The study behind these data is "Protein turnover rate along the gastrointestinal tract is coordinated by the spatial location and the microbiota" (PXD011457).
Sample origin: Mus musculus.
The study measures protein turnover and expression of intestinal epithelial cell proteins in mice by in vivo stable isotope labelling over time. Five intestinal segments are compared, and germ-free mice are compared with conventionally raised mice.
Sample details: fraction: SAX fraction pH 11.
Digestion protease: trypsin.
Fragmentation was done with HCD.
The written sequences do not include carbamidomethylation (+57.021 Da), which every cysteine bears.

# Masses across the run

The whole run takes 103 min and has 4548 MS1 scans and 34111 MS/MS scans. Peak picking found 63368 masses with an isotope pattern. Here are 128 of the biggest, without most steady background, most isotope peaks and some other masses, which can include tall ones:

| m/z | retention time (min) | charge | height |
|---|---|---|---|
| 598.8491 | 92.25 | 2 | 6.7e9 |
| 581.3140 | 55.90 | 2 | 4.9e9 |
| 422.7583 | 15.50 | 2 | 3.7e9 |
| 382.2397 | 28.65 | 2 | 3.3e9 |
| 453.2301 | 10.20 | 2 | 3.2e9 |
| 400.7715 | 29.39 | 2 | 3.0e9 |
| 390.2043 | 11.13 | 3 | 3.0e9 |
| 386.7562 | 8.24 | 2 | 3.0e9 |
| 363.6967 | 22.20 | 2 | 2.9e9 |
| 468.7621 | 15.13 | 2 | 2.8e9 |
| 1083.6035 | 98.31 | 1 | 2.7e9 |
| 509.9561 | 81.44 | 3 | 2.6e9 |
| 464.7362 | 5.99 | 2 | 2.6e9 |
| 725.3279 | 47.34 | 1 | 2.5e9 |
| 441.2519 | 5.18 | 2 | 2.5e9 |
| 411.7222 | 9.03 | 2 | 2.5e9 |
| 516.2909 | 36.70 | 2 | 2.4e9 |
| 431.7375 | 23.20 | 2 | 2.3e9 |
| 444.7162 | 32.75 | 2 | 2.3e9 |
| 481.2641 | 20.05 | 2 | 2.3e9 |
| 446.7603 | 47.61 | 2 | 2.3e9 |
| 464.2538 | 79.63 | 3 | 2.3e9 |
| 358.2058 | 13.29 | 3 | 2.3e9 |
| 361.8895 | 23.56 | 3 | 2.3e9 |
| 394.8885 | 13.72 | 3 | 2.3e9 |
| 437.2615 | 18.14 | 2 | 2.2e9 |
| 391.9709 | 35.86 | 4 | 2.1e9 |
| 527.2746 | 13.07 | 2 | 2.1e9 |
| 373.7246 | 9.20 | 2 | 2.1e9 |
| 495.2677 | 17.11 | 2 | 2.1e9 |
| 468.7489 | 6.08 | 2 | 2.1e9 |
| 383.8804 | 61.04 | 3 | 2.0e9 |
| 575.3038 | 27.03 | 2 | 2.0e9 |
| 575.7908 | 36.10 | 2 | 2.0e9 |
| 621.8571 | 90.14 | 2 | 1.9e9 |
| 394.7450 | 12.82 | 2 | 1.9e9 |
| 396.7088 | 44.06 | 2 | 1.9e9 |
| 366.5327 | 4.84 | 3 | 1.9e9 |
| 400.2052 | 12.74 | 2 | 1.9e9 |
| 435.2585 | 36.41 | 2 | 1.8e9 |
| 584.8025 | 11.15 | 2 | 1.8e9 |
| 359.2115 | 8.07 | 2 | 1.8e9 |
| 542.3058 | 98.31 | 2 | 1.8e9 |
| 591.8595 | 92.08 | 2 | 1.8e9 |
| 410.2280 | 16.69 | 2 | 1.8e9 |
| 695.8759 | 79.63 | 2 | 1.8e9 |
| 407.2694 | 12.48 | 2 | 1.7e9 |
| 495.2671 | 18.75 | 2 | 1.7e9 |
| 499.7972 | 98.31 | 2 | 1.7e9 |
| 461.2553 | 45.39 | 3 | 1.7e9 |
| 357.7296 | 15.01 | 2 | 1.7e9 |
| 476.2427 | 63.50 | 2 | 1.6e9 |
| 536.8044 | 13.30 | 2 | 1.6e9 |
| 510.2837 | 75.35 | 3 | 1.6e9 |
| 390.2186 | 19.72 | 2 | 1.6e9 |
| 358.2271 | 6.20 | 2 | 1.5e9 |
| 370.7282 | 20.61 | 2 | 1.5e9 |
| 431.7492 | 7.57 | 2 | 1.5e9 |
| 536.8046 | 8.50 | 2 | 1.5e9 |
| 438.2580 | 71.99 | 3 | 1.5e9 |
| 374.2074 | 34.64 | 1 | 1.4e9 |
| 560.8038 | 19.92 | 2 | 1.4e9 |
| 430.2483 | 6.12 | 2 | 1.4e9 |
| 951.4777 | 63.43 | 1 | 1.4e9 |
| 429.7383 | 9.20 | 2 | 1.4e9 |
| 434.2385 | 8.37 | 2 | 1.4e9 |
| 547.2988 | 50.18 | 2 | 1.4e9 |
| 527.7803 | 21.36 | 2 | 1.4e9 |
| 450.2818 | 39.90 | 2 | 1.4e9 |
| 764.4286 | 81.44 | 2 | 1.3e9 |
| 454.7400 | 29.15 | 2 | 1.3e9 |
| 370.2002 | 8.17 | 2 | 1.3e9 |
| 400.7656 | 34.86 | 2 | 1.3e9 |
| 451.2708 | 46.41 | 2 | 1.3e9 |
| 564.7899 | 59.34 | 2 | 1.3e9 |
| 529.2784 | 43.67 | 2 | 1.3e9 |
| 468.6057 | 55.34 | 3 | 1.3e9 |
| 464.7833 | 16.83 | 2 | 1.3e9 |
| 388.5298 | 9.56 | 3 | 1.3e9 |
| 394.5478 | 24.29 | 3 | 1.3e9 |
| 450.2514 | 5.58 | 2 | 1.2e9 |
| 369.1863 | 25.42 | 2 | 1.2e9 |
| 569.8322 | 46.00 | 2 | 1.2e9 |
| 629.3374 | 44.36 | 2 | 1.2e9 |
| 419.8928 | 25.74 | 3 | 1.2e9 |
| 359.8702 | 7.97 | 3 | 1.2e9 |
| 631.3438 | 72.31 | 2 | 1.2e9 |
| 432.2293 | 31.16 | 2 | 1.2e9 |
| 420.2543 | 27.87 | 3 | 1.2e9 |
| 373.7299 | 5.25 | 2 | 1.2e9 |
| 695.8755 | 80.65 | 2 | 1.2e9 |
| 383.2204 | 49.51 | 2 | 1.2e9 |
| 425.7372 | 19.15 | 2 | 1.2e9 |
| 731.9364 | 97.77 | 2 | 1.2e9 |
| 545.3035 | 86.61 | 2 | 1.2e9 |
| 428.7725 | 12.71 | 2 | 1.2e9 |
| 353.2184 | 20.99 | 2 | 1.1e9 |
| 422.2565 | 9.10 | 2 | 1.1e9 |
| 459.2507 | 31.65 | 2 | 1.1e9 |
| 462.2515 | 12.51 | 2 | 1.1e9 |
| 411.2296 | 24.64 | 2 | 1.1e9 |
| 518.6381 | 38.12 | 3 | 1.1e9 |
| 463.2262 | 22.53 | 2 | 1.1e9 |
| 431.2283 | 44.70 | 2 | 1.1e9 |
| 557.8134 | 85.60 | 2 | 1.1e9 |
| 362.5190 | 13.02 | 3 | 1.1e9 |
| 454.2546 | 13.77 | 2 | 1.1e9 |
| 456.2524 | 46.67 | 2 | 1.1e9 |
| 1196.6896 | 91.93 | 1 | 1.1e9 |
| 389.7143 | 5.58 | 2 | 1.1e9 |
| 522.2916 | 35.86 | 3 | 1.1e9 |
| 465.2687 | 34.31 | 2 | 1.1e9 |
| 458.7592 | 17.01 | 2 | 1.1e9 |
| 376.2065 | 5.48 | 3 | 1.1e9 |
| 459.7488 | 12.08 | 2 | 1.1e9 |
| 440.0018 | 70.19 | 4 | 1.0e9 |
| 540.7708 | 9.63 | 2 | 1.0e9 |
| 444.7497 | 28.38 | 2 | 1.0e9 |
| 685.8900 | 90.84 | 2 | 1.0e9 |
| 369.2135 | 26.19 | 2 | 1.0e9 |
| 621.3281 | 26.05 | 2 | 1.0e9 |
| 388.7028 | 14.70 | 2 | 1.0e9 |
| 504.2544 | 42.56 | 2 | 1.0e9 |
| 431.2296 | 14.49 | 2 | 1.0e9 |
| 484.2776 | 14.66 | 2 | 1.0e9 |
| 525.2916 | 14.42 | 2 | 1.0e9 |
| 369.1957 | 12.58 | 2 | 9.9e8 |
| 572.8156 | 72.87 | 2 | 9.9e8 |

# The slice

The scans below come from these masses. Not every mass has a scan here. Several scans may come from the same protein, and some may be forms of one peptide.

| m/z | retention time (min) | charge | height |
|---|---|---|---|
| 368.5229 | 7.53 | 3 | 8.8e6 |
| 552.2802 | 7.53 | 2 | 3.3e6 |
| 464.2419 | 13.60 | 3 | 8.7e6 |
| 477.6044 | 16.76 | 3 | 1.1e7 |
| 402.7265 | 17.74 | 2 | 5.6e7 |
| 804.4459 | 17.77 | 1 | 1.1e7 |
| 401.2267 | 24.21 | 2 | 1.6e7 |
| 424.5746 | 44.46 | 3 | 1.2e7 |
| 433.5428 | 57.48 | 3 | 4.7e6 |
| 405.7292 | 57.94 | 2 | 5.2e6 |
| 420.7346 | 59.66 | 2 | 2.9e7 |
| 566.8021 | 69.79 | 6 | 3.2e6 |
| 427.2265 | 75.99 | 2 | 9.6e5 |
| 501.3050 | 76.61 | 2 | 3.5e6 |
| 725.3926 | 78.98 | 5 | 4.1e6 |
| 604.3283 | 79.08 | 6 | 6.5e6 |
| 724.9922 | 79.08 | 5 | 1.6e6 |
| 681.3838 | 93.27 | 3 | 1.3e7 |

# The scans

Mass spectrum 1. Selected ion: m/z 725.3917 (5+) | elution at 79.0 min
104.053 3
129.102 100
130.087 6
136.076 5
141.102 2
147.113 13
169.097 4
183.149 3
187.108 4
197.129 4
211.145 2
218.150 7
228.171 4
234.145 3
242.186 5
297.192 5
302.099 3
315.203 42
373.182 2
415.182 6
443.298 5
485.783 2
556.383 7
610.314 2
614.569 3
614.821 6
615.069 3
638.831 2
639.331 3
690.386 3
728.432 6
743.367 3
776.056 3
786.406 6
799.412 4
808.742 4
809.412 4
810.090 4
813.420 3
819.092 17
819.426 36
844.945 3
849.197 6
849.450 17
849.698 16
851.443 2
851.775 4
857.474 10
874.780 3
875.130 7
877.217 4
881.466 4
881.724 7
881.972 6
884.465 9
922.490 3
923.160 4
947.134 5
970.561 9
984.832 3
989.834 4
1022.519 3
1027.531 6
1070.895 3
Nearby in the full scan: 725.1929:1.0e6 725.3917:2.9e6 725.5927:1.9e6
Best candidate: VKTDRPLPENPYHSRARPEPNPVIEGDLKPAK via the M+2 peak - more likely than not; alternatively VKTDRPLPEN(deam)PYHSRARPEPNPVIEGDLKPAK via the M+1 peak - less likely
Either deamidation, or the instrument picked a heavier isotope.
Marked peaks, assuming the first: y1-H2O 129.10, y3 315.20, b21^3 isotope 819.43, b21^3 819.09, y1 147.11, y8 857.47, b23^3 884.47, y9 970.56, y5 556.38, y2 218.15, y1-NH3 130.09, y7 728.43, IEGD internal 415.18, y3-H2O 297.19, Imm-Y 136.08, y4 443.30, b2 228.17, b22^3 isotope 851.78, b14-NH3^2 809.41, EGD internal 302.10, b16-H2O^2 922.49, b27^3 1022.52, b22^3 851.44, y9^2 485.78, TDR internal 373.18, b2-NH3 211.15

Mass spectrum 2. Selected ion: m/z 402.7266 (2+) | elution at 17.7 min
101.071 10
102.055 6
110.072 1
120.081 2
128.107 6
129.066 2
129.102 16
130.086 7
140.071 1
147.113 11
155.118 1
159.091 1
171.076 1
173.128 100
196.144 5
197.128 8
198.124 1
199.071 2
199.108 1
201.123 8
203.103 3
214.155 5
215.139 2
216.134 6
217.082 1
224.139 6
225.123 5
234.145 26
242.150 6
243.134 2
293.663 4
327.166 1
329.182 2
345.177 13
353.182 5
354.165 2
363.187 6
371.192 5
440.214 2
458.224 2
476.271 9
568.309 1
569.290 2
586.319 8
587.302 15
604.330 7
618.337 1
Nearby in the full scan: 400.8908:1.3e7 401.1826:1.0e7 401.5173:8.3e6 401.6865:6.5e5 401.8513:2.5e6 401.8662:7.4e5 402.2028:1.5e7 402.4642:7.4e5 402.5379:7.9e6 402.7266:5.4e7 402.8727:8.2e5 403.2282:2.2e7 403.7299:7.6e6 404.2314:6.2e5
Best candidate: SLQLESK - almost certain
Marked peaks: a2 173.13, y2 234.15, y1-H2O 129.10, y5-NH3 587.30, y3-H2O 345.18, y1 147.11, Imm-Q 101.07, y4 476.27, b2 201.12, y5-H2O 586.32, y5 604.33, y1-NH3 130.09, LQ internal 242.15, y2-H2O 216.13, y3 363.19, Imm-E 102.06, LQ-CO internal 214.16, QLE-H2O internal 353.18, LE-H2O internal 225.12, QLE internal 371.19, y5-H2O^2 293.66, QLES internal 458.22, LE internal 243.13, LE-CO internal 215.14, b3 329.18, ES-H2O internal 199.07, ES internal 217.08

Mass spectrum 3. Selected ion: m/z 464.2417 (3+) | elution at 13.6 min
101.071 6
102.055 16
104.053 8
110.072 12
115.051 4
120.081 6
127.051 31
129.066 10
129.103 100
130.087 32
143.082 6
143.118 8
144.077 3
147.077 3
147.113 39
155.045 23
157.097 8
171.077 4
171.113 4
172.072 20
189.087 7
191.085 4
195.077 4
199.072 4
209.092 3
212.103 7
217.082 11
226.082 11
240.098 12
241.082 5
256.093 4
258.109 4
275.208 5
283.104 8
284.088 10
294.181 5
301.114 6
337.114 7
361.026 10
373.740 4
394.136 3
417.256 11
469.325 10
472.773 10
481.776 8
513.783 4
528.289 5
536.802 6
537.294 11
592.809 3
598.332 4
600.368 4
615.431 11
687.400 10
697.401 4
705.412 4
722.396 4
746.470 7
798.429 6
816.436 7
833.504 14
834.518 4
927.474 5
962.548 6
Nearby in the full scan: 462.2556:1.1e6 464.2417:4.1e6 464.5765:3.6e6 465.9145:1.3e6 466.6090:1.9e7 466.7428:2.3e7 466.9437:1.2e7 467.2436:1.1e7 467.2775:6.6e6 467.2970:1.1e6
Best candidate: GNEQESMARLKK - almost certain
Marked peaks: y1-H2O 129.10, y1 147.11, y1-NH3 130.09, b2-NH3 155.05, b2 172.07, Imm-E 102.06, y7 833.50, y7^2 417.26, y5 615.43, y9-NH3^2 537.29, y8-H2O^2 472.77, ARLK internal 469.33, b3-NH3 284.09, b3-H2O 283.10, Imm-M 104.05, y8^2 481.78, y6 746.47, b3 301.11, y8 962.55, y9-H2O^2 536.80, Imm-Q 101.07, y2 275.21, y6^2 373.74, a2 144.08

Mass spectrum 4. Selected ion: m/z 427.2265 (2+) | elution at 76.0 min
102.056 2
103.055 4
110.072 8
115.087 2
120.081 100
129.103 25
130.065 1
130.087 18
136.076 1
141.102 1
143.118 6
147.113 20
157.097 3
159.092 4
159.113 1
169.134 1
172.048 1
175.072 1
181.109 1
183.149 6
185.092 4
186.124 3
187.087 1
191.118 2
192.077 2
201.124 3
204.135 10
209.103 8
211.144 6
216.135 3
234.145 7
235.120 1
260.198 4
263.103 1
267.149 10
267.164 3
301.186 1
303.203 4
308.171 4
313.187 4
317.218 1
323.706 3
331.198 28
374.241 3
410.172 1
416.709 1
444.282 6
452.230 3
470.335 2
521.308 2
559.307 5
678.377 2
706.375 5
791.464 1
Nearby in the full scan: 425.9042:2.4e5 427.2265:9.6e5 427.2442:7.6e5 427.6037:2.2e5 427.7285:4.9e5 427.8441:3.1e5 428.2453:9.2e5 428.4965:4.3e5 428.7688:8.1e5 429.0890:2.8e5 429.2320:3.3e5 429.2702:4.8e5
Best candidate: FFDLPSK - almost certain
Marked peaks: Imm-F 120.08, y3 331.20, y1-H2O 129.10, y1 147.11, y1-NH3 130.09, a2 267.15, y2 234.15, LP internal 211.14, y4 444.28, LP-CO internal 183.15, y6 706.38, y5 559.31, PS internal 185.09, y3-H2O 313.19, PS-CO internal 157.10, y2-H2O 216.14, b3 410.17, FD internal 263.10

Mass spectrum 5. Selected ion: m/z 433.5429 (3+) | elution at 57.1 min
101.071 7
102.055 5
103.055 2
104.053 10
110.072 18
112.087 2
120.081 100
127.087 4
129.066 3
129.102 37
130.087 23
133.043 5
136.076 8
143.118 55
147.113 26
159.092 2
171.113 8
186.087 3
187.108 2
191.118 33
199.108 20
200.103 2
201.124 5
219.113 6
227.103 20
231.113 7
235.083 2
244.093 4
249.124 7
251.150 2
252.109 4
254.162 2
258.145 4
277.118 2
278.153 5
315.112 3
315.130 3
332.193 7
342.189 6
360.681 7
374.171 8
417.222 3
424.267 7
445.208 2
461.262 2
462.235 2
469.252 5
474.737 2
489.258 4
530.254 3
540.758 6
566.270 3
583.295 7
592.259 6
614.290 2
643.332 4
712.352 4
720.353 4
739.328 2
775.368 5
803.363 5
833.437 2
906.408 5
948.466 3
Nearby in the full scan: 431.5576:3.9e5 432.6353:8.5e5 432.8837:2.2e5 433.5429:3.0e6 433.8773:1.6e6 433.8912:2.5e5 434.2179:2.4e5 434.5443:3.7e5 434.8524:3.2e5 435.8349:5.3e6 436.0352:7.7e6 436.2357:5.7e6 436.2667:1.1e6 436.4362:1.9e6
Best candidate: AFNARFPGCMK - almost certain
Marked peaks: Imm-F 120.08, y1-H2O 129.10, a2 191.12, y1 147.11, y1-NH3 130.09, Imm-M 104.05, y9^2 540.76, y5 592.26, b2 219.11, NAR internal 342.19, y2 278.15, Imm-C(cam) 133.04, FNAR internal 489.26, PGC internal 315.11, y10^2 614.29, Imm-R-NH3 112.09, y6 739.33

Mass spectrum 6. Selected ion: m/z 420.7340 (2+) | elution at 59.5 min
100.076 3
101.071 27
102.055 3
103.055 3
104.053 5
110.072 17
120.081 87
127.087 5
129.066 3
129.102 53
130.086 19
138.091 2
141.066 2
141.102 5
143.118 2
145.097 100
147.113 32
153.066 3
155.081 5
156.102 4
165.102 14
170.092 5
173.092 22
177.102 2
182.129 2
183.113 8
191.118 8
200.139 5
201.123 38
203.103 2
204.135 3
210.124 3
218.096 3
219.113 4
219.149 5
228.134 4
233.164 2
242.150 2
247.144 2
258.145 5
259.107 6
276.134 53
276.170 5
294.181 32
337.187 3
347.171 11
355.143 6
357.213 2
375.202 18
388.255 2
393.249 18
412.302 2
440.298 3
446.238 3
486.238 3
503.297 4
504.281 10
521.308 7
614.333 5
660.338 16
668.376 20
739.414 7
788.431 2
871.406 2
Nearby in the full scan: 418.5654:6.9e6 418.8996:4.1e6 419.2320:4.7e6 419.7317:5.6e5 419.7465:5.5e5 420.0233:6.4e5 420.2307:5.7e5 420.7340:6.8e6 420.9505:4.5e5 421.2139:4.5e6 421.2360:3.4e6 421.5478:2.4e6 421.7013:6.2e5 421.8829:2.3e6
Best candidate: TAFQVFK - almost certain
Marked peaks: a2 145.10, Imm-F 120.08, FQ internal 276.13, y1-H2O 129.10, y1 147.11, y2 294.18, Imm-Q 101.07, b2 173.09, y5 668.38, y1-NH3 130.09, FQV internal 375.20, y3 393.25, AFQ internal 347.17, y4-NH3 504.28, AF-CO internal 191.12, y6 739.41, y4 521.31, y2-H2O 276.17, QV-CO internal 200.14, b2-H2O 155.08, VF-CO internal 219.15, AF internal 219.11, y4-H2O 503.30, QV internal 228.13, AFQV internal 446.24, VF internal 247.14

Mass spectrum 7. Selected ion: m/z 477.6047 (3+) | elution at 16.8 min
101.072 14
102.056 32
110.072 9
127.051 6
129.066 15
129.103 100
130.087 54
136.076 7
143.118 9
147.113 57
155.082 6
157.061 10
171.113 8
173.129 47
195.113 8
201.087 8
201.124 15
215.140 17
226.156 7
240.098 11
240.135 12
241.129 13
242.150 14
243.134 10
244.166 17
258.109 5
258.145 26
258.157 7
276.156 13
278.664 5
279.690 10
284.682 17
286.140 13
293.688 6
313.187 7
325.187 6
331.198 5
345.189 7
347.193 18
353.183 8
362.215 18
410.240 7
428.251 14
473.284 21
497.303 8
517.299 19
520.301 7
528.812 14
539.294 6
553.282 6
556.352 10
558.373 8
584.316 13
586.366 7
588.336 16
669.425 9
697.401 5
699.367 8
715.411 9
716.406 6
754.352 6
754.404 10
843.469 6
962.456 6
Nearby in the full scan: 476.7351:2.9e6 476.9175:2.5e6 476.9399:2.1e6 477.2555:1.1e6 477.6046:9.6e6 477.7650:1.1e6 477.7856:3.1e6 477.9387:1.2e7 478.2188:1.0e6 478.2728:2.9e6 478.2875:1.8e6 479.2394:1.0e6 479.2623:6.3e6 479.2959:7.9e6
Best candidate: TRSKLEQAGLAEK - almost certain
Marked peaks: y1-H2O 129.10, y1 147.11, y1-NH3 130.09, Imm-E 102.06, y2-H2O 258.15, b4 473.28, y5 517.30, y3 347.19, b5-H2O^2 284.68, y6 588.34, AGL internal 242.15, Imm-Q 101.07, b2-NH3 241.13, y2 276.16, b6 715.41, a5 558.37, y7-NH3 699.37, b2 258.16, b3 345.19, b5 586.37, AGLA internal 313.19, b7 843.47, b5^2 293.69, b6-H2O 697.40

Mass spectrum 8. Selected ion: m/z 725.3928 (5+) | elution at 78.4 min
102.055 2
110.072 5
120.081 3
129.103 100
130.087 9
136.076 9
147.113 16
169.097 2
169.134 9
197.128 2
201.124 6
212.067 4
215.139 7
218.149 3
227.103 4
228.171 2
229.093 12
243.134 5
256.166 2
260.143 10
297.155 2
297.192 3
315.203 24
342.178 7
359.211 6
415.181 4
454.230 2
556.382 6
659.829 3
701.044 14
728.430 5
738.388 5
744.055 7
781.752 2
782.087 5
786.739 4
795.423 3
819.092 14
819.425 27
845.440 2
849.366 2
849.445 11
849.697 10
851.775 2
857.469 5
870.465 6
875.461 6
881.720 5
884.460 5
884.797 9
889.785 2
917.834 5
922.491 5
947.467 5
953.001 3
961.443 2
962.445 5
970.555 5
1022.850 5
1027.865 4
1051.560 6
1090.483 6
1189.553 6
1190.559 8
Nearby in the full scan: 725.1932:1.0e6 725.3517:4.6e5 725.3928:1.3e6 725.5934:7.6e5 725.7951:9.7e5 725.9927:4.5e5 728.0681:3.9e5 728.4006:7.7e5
Best candidate: VKTDRPLPENPYHSRARPEPNPVIEGDLKPAK via the M+2 peak - highly likely
Marked peaks: y1-H2O 129.10, b21^3 isotope 819.43, y3 315.20, y1 147.11, b21^3 819.09, b23^3 isotope 884.80, y1-NH3 130.09, Imm-Y 136.08, y2-NH3 201.12, y5 556.38, y8 857.47, Imm-H 110.07, y9 970.56, b23^3 884.46, y7 728.43, IEGD internal 415.18, y2 218.15, y3-H2O 297.19, Imm-E 102.06, b2 228.17, LPEN internal 454.23

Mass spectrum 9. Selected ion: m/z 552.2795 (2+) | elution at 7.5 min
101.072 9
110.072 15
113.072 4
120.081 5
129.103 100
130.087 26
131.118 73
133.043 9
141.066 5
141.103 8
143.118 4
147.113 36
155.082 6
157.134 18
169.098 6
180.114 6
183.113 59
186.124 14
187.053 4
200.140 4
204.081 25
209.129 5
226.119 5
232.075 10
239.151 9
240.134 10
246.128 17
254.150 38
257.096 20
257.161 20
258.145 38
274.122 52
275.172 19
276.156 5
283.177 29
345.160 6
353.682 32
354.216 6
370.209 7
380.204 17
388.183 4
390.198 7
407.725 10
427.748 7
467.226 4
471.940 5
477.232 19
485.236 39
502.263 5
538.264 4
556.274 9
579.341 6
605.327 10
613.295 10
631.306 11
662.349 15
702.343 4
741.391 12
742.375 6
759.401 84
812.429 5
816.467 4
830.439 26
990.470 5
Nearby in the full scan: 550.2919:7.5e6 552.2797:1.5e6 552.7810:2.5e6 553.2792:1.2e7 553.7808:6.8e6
Best candidate: LCAPGKSDQK - almost certain
Marked peaks: y1-H2O 129.10, y7 759.40, b2 274.12, PGKSD internal 485.24, y2-NH3 258.15, y1 147.11, PGK internal 283.18, y1-NH3 130.09, y8 830.44, y2-H2O 257.16, y2 275.17, y4 477.23, y7^2 380.20, a2 246.13, y6 662.35, y7-H2O 741.39, PGKSDQ internal 613.30, y5 605.33, Imm-C(cam) 133.04, Imm-Q 101.07, PGKS internal 370.21, y3 390.20, b3 345.16, APGK internal 354.22, y7-NH3 742.38, y8-H2O 812.43, APG internal 226.12, y9 990.47, GKSD internal 388.18

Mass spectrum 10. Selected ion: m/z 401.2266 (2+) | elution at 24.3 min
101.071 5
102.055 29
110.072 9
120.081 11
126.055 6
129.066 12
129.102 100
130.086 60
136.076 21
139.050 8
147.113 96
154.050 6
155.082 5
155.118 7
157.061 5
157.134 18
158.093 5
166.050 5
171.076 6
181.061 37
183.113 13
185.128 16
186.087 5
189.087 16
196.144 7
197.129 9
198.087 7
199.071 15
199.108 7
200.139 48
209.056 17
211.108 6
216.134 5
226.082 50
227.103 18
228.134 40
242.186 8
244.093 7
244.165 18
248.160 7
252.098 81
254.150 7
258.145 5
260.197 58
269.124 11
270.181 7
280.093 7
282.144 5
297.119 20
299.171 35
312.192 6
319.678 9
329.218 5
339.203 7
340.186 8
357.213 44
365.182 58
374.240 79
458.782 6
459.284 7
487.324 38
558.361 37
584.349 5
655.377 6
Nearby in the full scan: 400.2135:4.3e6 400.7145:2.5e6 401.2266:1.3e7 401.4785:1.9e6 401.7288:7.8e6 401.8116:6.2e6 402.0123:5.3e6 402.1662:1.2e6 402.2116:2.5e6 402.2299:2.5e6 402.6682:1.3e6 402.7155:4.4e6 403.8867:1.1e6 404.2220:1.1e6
Best candidate: ENALNLK - almost certain
Marked peaks: y1-H2O 129.10, y1 147.11, y3 374.24, y1-NH3 130.09, y2 260.20, b2-H2O 226.08, LN-CO internal 200.14, y3-NH3 357.21, LN internal 228.13, y4 487.32, y5 558.36, NAL internal 299.17, a1 102.06, b3-H2O 297.12, AL-CO internal 157.13, y4^2 244.17, AL internal 185.13, y2-H2O 242.19, b2 244.09, y6-NH3 655.38, NA internal 186.09, NA-CO internal 158.09

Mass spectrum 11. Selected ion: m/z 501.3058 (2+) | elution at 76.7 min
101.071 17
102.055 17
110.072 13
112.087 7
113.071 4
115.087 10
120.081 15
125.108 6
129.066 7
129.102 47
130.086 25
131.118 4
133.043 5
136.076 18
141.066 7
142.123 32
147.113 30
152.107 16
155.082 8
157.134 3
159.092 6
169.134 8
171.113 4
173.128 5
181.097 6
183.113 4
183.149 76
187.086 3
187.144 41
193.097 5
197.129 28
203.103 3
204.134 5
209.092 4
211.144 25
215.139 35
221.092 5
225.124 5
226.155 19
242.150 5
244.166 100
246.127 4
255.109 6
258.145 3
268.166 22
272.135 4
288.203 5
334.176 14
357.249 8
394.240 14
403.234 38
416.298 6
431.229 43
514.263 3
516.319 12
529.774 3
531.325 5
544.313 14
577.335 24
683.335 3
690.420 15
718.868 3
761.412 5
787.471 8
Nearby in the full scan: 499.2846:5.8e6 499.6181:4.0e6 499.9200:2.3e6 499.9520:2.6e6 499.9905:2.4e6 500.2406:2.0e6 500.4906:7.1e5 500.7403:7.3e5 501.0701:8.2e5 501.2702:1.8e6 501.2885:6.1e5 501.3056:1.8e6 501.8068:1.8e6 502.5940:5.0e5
Best candidate: LTPIGYIPK - highly likely
Marked peaks: y2 244.17, y1-H2O 129.10, PIGY internal 431.23, a2 187.14, b2 215.14, y1 147.11, b2-H2O 197.13, y1-NH3 130.09, y5 577.34, PIG internal 268.17, y2-H2O 226.16, Imm-Y 136.08, y6 690.42, PIGYI internal 544.31, y7^2 394.24, IGY internal 334.18, y3 357.25, y7 787.47

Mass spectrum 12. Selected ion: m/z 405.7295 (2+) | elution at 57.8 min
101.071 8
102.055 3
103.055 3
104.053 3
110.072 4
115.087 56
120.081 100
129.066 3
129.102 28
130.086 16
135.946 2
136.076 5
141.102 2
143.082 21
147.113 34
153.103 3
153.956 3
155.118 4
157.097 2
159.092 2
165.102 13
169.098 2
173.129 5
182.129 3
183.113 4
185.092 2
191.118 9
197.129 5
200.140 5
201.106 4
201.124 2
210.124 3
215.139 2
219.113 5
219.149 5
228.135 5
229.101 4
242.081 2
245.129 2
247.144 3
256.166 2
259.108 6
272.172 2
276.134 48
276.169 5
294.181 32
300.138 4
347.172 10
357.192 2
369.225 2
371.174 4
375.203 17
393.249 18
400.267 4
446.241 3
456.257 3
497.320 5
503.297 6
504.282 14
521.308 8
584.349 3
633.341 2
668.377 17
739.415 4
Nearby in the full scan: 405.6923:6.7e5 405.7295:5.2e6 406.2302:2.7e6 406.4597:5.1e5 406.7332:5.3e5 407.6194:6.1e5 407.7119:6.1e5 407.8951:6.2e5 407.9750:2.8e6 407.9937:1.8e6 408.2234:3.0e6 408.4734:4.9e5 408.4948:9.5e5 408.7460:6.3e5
Best candidate: AAFQVFK - almost certain
Marked peaks: Imm-F 120.08, a2 115.09, FQ internal 276.13, y1 147.11, y2 294.18, y1-H2O 129.10, b2 143.08, y3 393.25, FQV internal 375.20, y5 668.38, y1-NH3 130.09, y4-NH3 504.28, AFQ internal 347.17, AF-CO internal 191.12, Imm-Q 101.07, y4 521.31, y4-H2O 503.30, QV-CO internal 200.14, AF internal 219.11, VF-CO internal 219.15, y2-H2O 276.17, QV internal 228.14, y6 739.42, VF internal 247.14, AFQV internal 446.24

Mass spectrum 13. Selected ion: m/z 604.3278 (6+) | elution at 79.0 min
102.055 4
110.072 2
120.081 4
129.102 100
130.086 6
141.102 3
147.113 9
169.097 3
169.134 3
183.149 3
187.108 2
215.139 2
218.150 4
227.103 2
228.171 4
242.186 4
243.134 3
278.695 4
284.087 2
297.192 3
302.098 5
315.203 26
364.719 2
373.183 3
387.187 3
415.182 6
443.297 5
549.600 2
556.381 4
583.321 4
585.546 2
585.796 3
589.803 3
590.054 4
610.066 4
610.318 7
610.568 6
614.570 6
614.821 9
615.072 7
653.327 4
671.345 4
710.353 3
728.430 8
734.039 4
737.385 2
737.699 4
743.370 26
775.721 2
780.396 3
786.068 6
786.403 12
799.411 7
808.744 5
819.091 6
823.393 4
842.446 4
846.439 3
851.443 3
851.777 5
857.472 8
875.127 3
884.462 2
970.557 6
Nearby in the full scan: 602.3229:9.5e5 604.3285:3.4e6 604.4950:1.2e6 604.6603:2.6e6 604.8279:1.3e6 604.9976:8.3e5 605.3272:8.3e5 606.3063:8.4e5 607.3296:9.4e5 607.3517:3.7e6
Best candidate: VKTDRPLPENPYHSRARPEPNPVIEGDLKPAK - highly likely
Marked peaks: y1-H2O 129.10, y3 315.20, y1 147.11, y8 857.47, y7 728.43, b21^3 819.09, y9 970.56, y1-NH3 130.09, IEGD internal 415.18, EGD internal 302.10, y4 443.30, b22^3 isotope 851.78, y2 218.15, y5^2 278.70, b2 228.17, b5-NH3 583.32, Imm-E 102.06, y5 556.38, y3-H2O 297.19, TDR internal 373.18, b22^3 851.44, b23^3 884.46, EGD-H2O internal 284.09, Imm-H 110.07, y7^2 364.72

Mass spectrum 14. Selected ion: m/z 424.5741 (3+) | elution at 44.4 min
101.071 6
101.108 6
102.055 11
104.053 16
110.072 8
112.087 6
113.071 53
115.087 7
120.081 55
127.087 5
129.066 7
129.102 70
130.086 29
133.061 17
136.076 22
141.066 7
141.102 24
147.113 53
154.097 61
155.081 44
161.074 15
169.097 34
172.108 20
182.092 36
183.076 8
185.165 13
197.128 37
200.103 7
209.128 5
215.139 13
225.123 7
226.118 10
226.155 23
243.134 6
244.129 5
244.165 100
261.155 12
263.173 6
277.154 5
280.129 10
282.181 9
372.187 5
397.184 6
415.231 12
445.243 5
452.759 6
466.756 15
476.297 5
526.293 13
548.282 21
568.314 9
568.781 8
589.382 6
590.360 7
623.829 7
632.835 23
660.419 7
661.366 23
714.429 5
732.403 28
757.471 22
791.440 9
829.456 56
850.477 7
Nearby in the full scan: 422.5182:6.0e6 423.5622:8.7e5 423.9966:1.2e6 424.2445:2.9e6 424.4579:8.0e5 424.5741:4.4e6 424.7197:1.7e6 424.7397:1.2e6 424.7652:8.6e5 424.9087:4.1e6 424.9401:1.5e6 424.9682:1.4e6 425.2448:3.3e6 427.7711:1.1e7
Best candidate: QAPAIYLRDPK - almost certain
Marked peaks: y2 244.17, y1-H2O 129.10, y1 147.11, b2-H2O 182.09, y1-NH3 130.09, y2-H2O 226.16, Imm-Y 136.08, YLRD internal 548.28, a2 172.11, b3-NH3 280.13, PAI internal 282.18, y6 791.44, b2-NH3 183.08, b2 200.10, a1 101.07, Imm-K 101.11, Imm-R-NH3 112.09, PAIY internal 445.24, PAIYLR internal 714.43

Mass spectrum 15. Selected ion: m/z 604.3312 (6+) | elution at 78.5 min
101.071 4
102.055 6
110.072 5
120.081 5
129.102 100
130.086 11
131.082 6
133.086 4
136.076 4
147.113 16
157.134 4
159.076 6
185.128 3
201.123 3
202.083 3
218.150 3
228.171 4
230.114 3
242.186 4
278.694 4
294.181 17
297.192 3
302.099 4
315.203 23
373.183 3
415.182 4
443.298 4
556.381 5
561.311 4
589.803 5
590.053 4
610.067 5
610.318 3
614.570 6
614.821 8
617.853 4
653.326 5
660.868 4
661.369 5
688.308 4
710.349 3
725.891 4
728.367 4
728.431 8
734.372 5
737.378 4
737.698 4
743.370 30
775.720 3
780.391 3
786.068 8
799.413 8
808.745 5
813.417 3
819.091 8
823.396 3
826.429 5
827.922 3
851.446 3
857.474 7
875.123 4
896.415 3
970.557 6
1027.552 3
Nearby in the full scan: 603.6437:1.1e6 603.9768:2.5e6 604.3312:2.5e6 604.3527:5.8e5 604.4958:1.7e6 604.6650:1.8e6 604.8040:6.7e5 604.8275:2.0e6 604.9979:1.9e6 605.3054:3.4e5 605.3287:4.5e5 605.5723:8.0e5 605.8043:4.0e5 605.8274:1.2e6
The same precursor as scan 13. The peaks in common include that scan's y2, y3, y4, y5, y5^2, y7, y8 and y9.
Best candidate: VKTDRPLPENPYHSRARPEPNPVIEGDLKPAK - highly likely
Marked peaks: y1-H2O 129.10, y3 315.20, y1 147.11, y1-NH3 130.09, b21^3 819.09, y7 728.43, y8 857.47, Imm-E 102.06, y9 970.56, Imm-H 110.07, y5 556.38, IEGD internal 415.18, EGD internal 302.10, b2 228.17, Imm-Y 136.08, y5^2 278.69, y4 443.30, b22^3 851.45, y2 218.15, y2-NH3 201.12, y3-H2O 297.19, TDR internal 373.18

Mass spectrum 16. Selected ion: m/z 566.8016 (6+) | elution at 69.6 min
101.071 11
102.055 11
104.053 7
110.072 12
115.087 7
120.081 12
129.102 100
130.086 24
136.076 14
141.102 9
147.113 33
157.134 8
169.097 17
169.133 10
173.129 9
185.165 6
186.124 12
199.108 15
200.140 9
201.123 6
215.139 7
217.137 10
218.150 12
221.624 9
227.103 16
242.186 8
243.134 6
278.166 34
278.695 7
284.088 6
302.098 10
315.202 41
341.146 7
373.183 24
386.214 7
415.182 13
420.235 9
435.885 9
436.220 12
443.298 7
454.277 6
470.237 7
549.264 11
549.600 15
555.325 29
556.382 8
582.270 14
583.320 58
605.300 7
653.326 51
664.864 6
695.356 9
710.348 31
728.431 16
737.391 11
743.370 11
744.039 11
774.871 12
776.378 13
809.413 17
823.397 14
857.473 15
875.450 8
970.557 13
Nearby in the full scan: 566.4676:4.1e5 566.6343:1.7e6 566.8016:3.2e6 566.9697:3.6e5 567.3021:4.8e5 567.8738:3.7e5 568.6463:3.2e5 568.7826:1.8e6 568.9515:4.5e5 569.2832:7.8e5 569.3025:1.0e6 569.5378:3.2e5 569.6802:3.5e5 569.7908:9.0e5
Best candidate: TDRPLPENPYHSRARPEPNPVIEGDLKPAK via the M+2 peak - highly likely
Marked peaks: y1-H2O 129.10, b5 583.32, y3 315.20, y1 147.11, a5 555.33, b3 373.18, y1-NH3 130.09, b7 809.41, y7 728.43, y8 857.47, Imm-Y 136.08, y9 970.56, IEGD internal 415.18, y2 218.15, Imm-H 110.07, Imm-E 102.06, b19^3 743.37, EGD internal 302.10, y2-H2O 200.14, y8-H2O^2 420.24, y5 556.38, PEN internal 341.15, y5^2 278.70, b4 470.24, y4 443.30, EGD-H2O internal 284.09, y2-NH3 201.12

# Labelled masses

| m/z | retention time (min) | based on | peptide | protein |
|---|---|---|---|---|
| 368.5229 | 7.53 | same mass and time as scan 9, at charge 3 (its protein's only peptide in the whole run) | LCAPGKSDQK | Tbcd (rests on one peptide) |
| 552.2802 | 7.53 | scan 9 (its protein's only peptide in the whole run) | LCAPGKSDQK | Tbcd (rests on one peptide) |
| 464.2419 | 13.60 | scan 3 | GNEQESMARLKK | Srp54 |
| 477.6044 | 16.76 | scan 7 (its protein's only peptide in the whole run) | TRSKLEQAGLAEK | H2-Q2 (rests on one peptide) |
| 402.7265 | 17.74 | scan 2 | SLQLESK | Clca4a |
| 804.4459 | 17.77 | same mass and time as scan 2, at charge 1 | SLQLESK | Clca4a |
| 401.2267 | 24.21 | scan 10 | ENALNLK | Pck1 |
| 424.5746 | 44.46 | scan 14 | QAPAIYLRDPK | Clca4a |
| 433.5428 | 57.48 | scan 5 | AFNARFPGCMK | Pck1 |
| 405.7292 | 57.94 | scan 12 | AAFQVFK | Clca4a |
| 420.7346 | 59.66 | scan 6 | TAFQVFK | a variant or close relative of Clca4a |
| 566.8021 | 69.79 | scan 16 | TDRPLPENPYHSRARPEPNPVIEGDLKPAK via the M+2 peak | Ndufa8 |
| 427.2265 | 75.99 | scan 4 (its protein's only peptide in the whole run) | FFDLPSK | Tesk2 (rests on one peptide) |
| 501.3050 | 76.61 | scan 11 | LTPIGYIPK | Pck1 |
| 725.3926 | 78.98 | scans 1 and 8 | VKTDRPLPENPYHSRARPEPNPVIEGDLKPAK via the M+2 peak | Ndufa8 |
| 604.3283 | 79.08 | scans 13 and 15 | VKTDRPLPENPYHSRARPEPNPVIEGDLKPAK | Ndufa8 |
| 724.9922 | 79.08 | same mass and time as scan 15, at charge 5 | VKTDRPLPENPYHSRARPEPNPVIEGDLKPAK | Ndufa8 |
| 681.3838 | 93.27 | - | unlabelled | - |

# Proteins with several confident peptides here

- Scans 1, 8, 13, 15 and 16: 2 peptides of NADH dehydrogenase [ubiquinone] 1 alpha subcomplex subunit 8 (Ndufa8, Q9DCJ5). These scans cover residues 131-162 of its 172 residues.
- Scans 2, 6, 12 and 14: 4 peptides of Calcium-activated chloride channel regulator 4A (Clca4a, Q6Q473) or of its close relatives.
- Scans 5, 10 and 11: 3 peptides of Phosphoenolpyruvate carboxykinase, cytosolic [GTP] (Pck1, Q9Z2V4). These scans cover residues 125-135 and 552-567 of its 622 residues.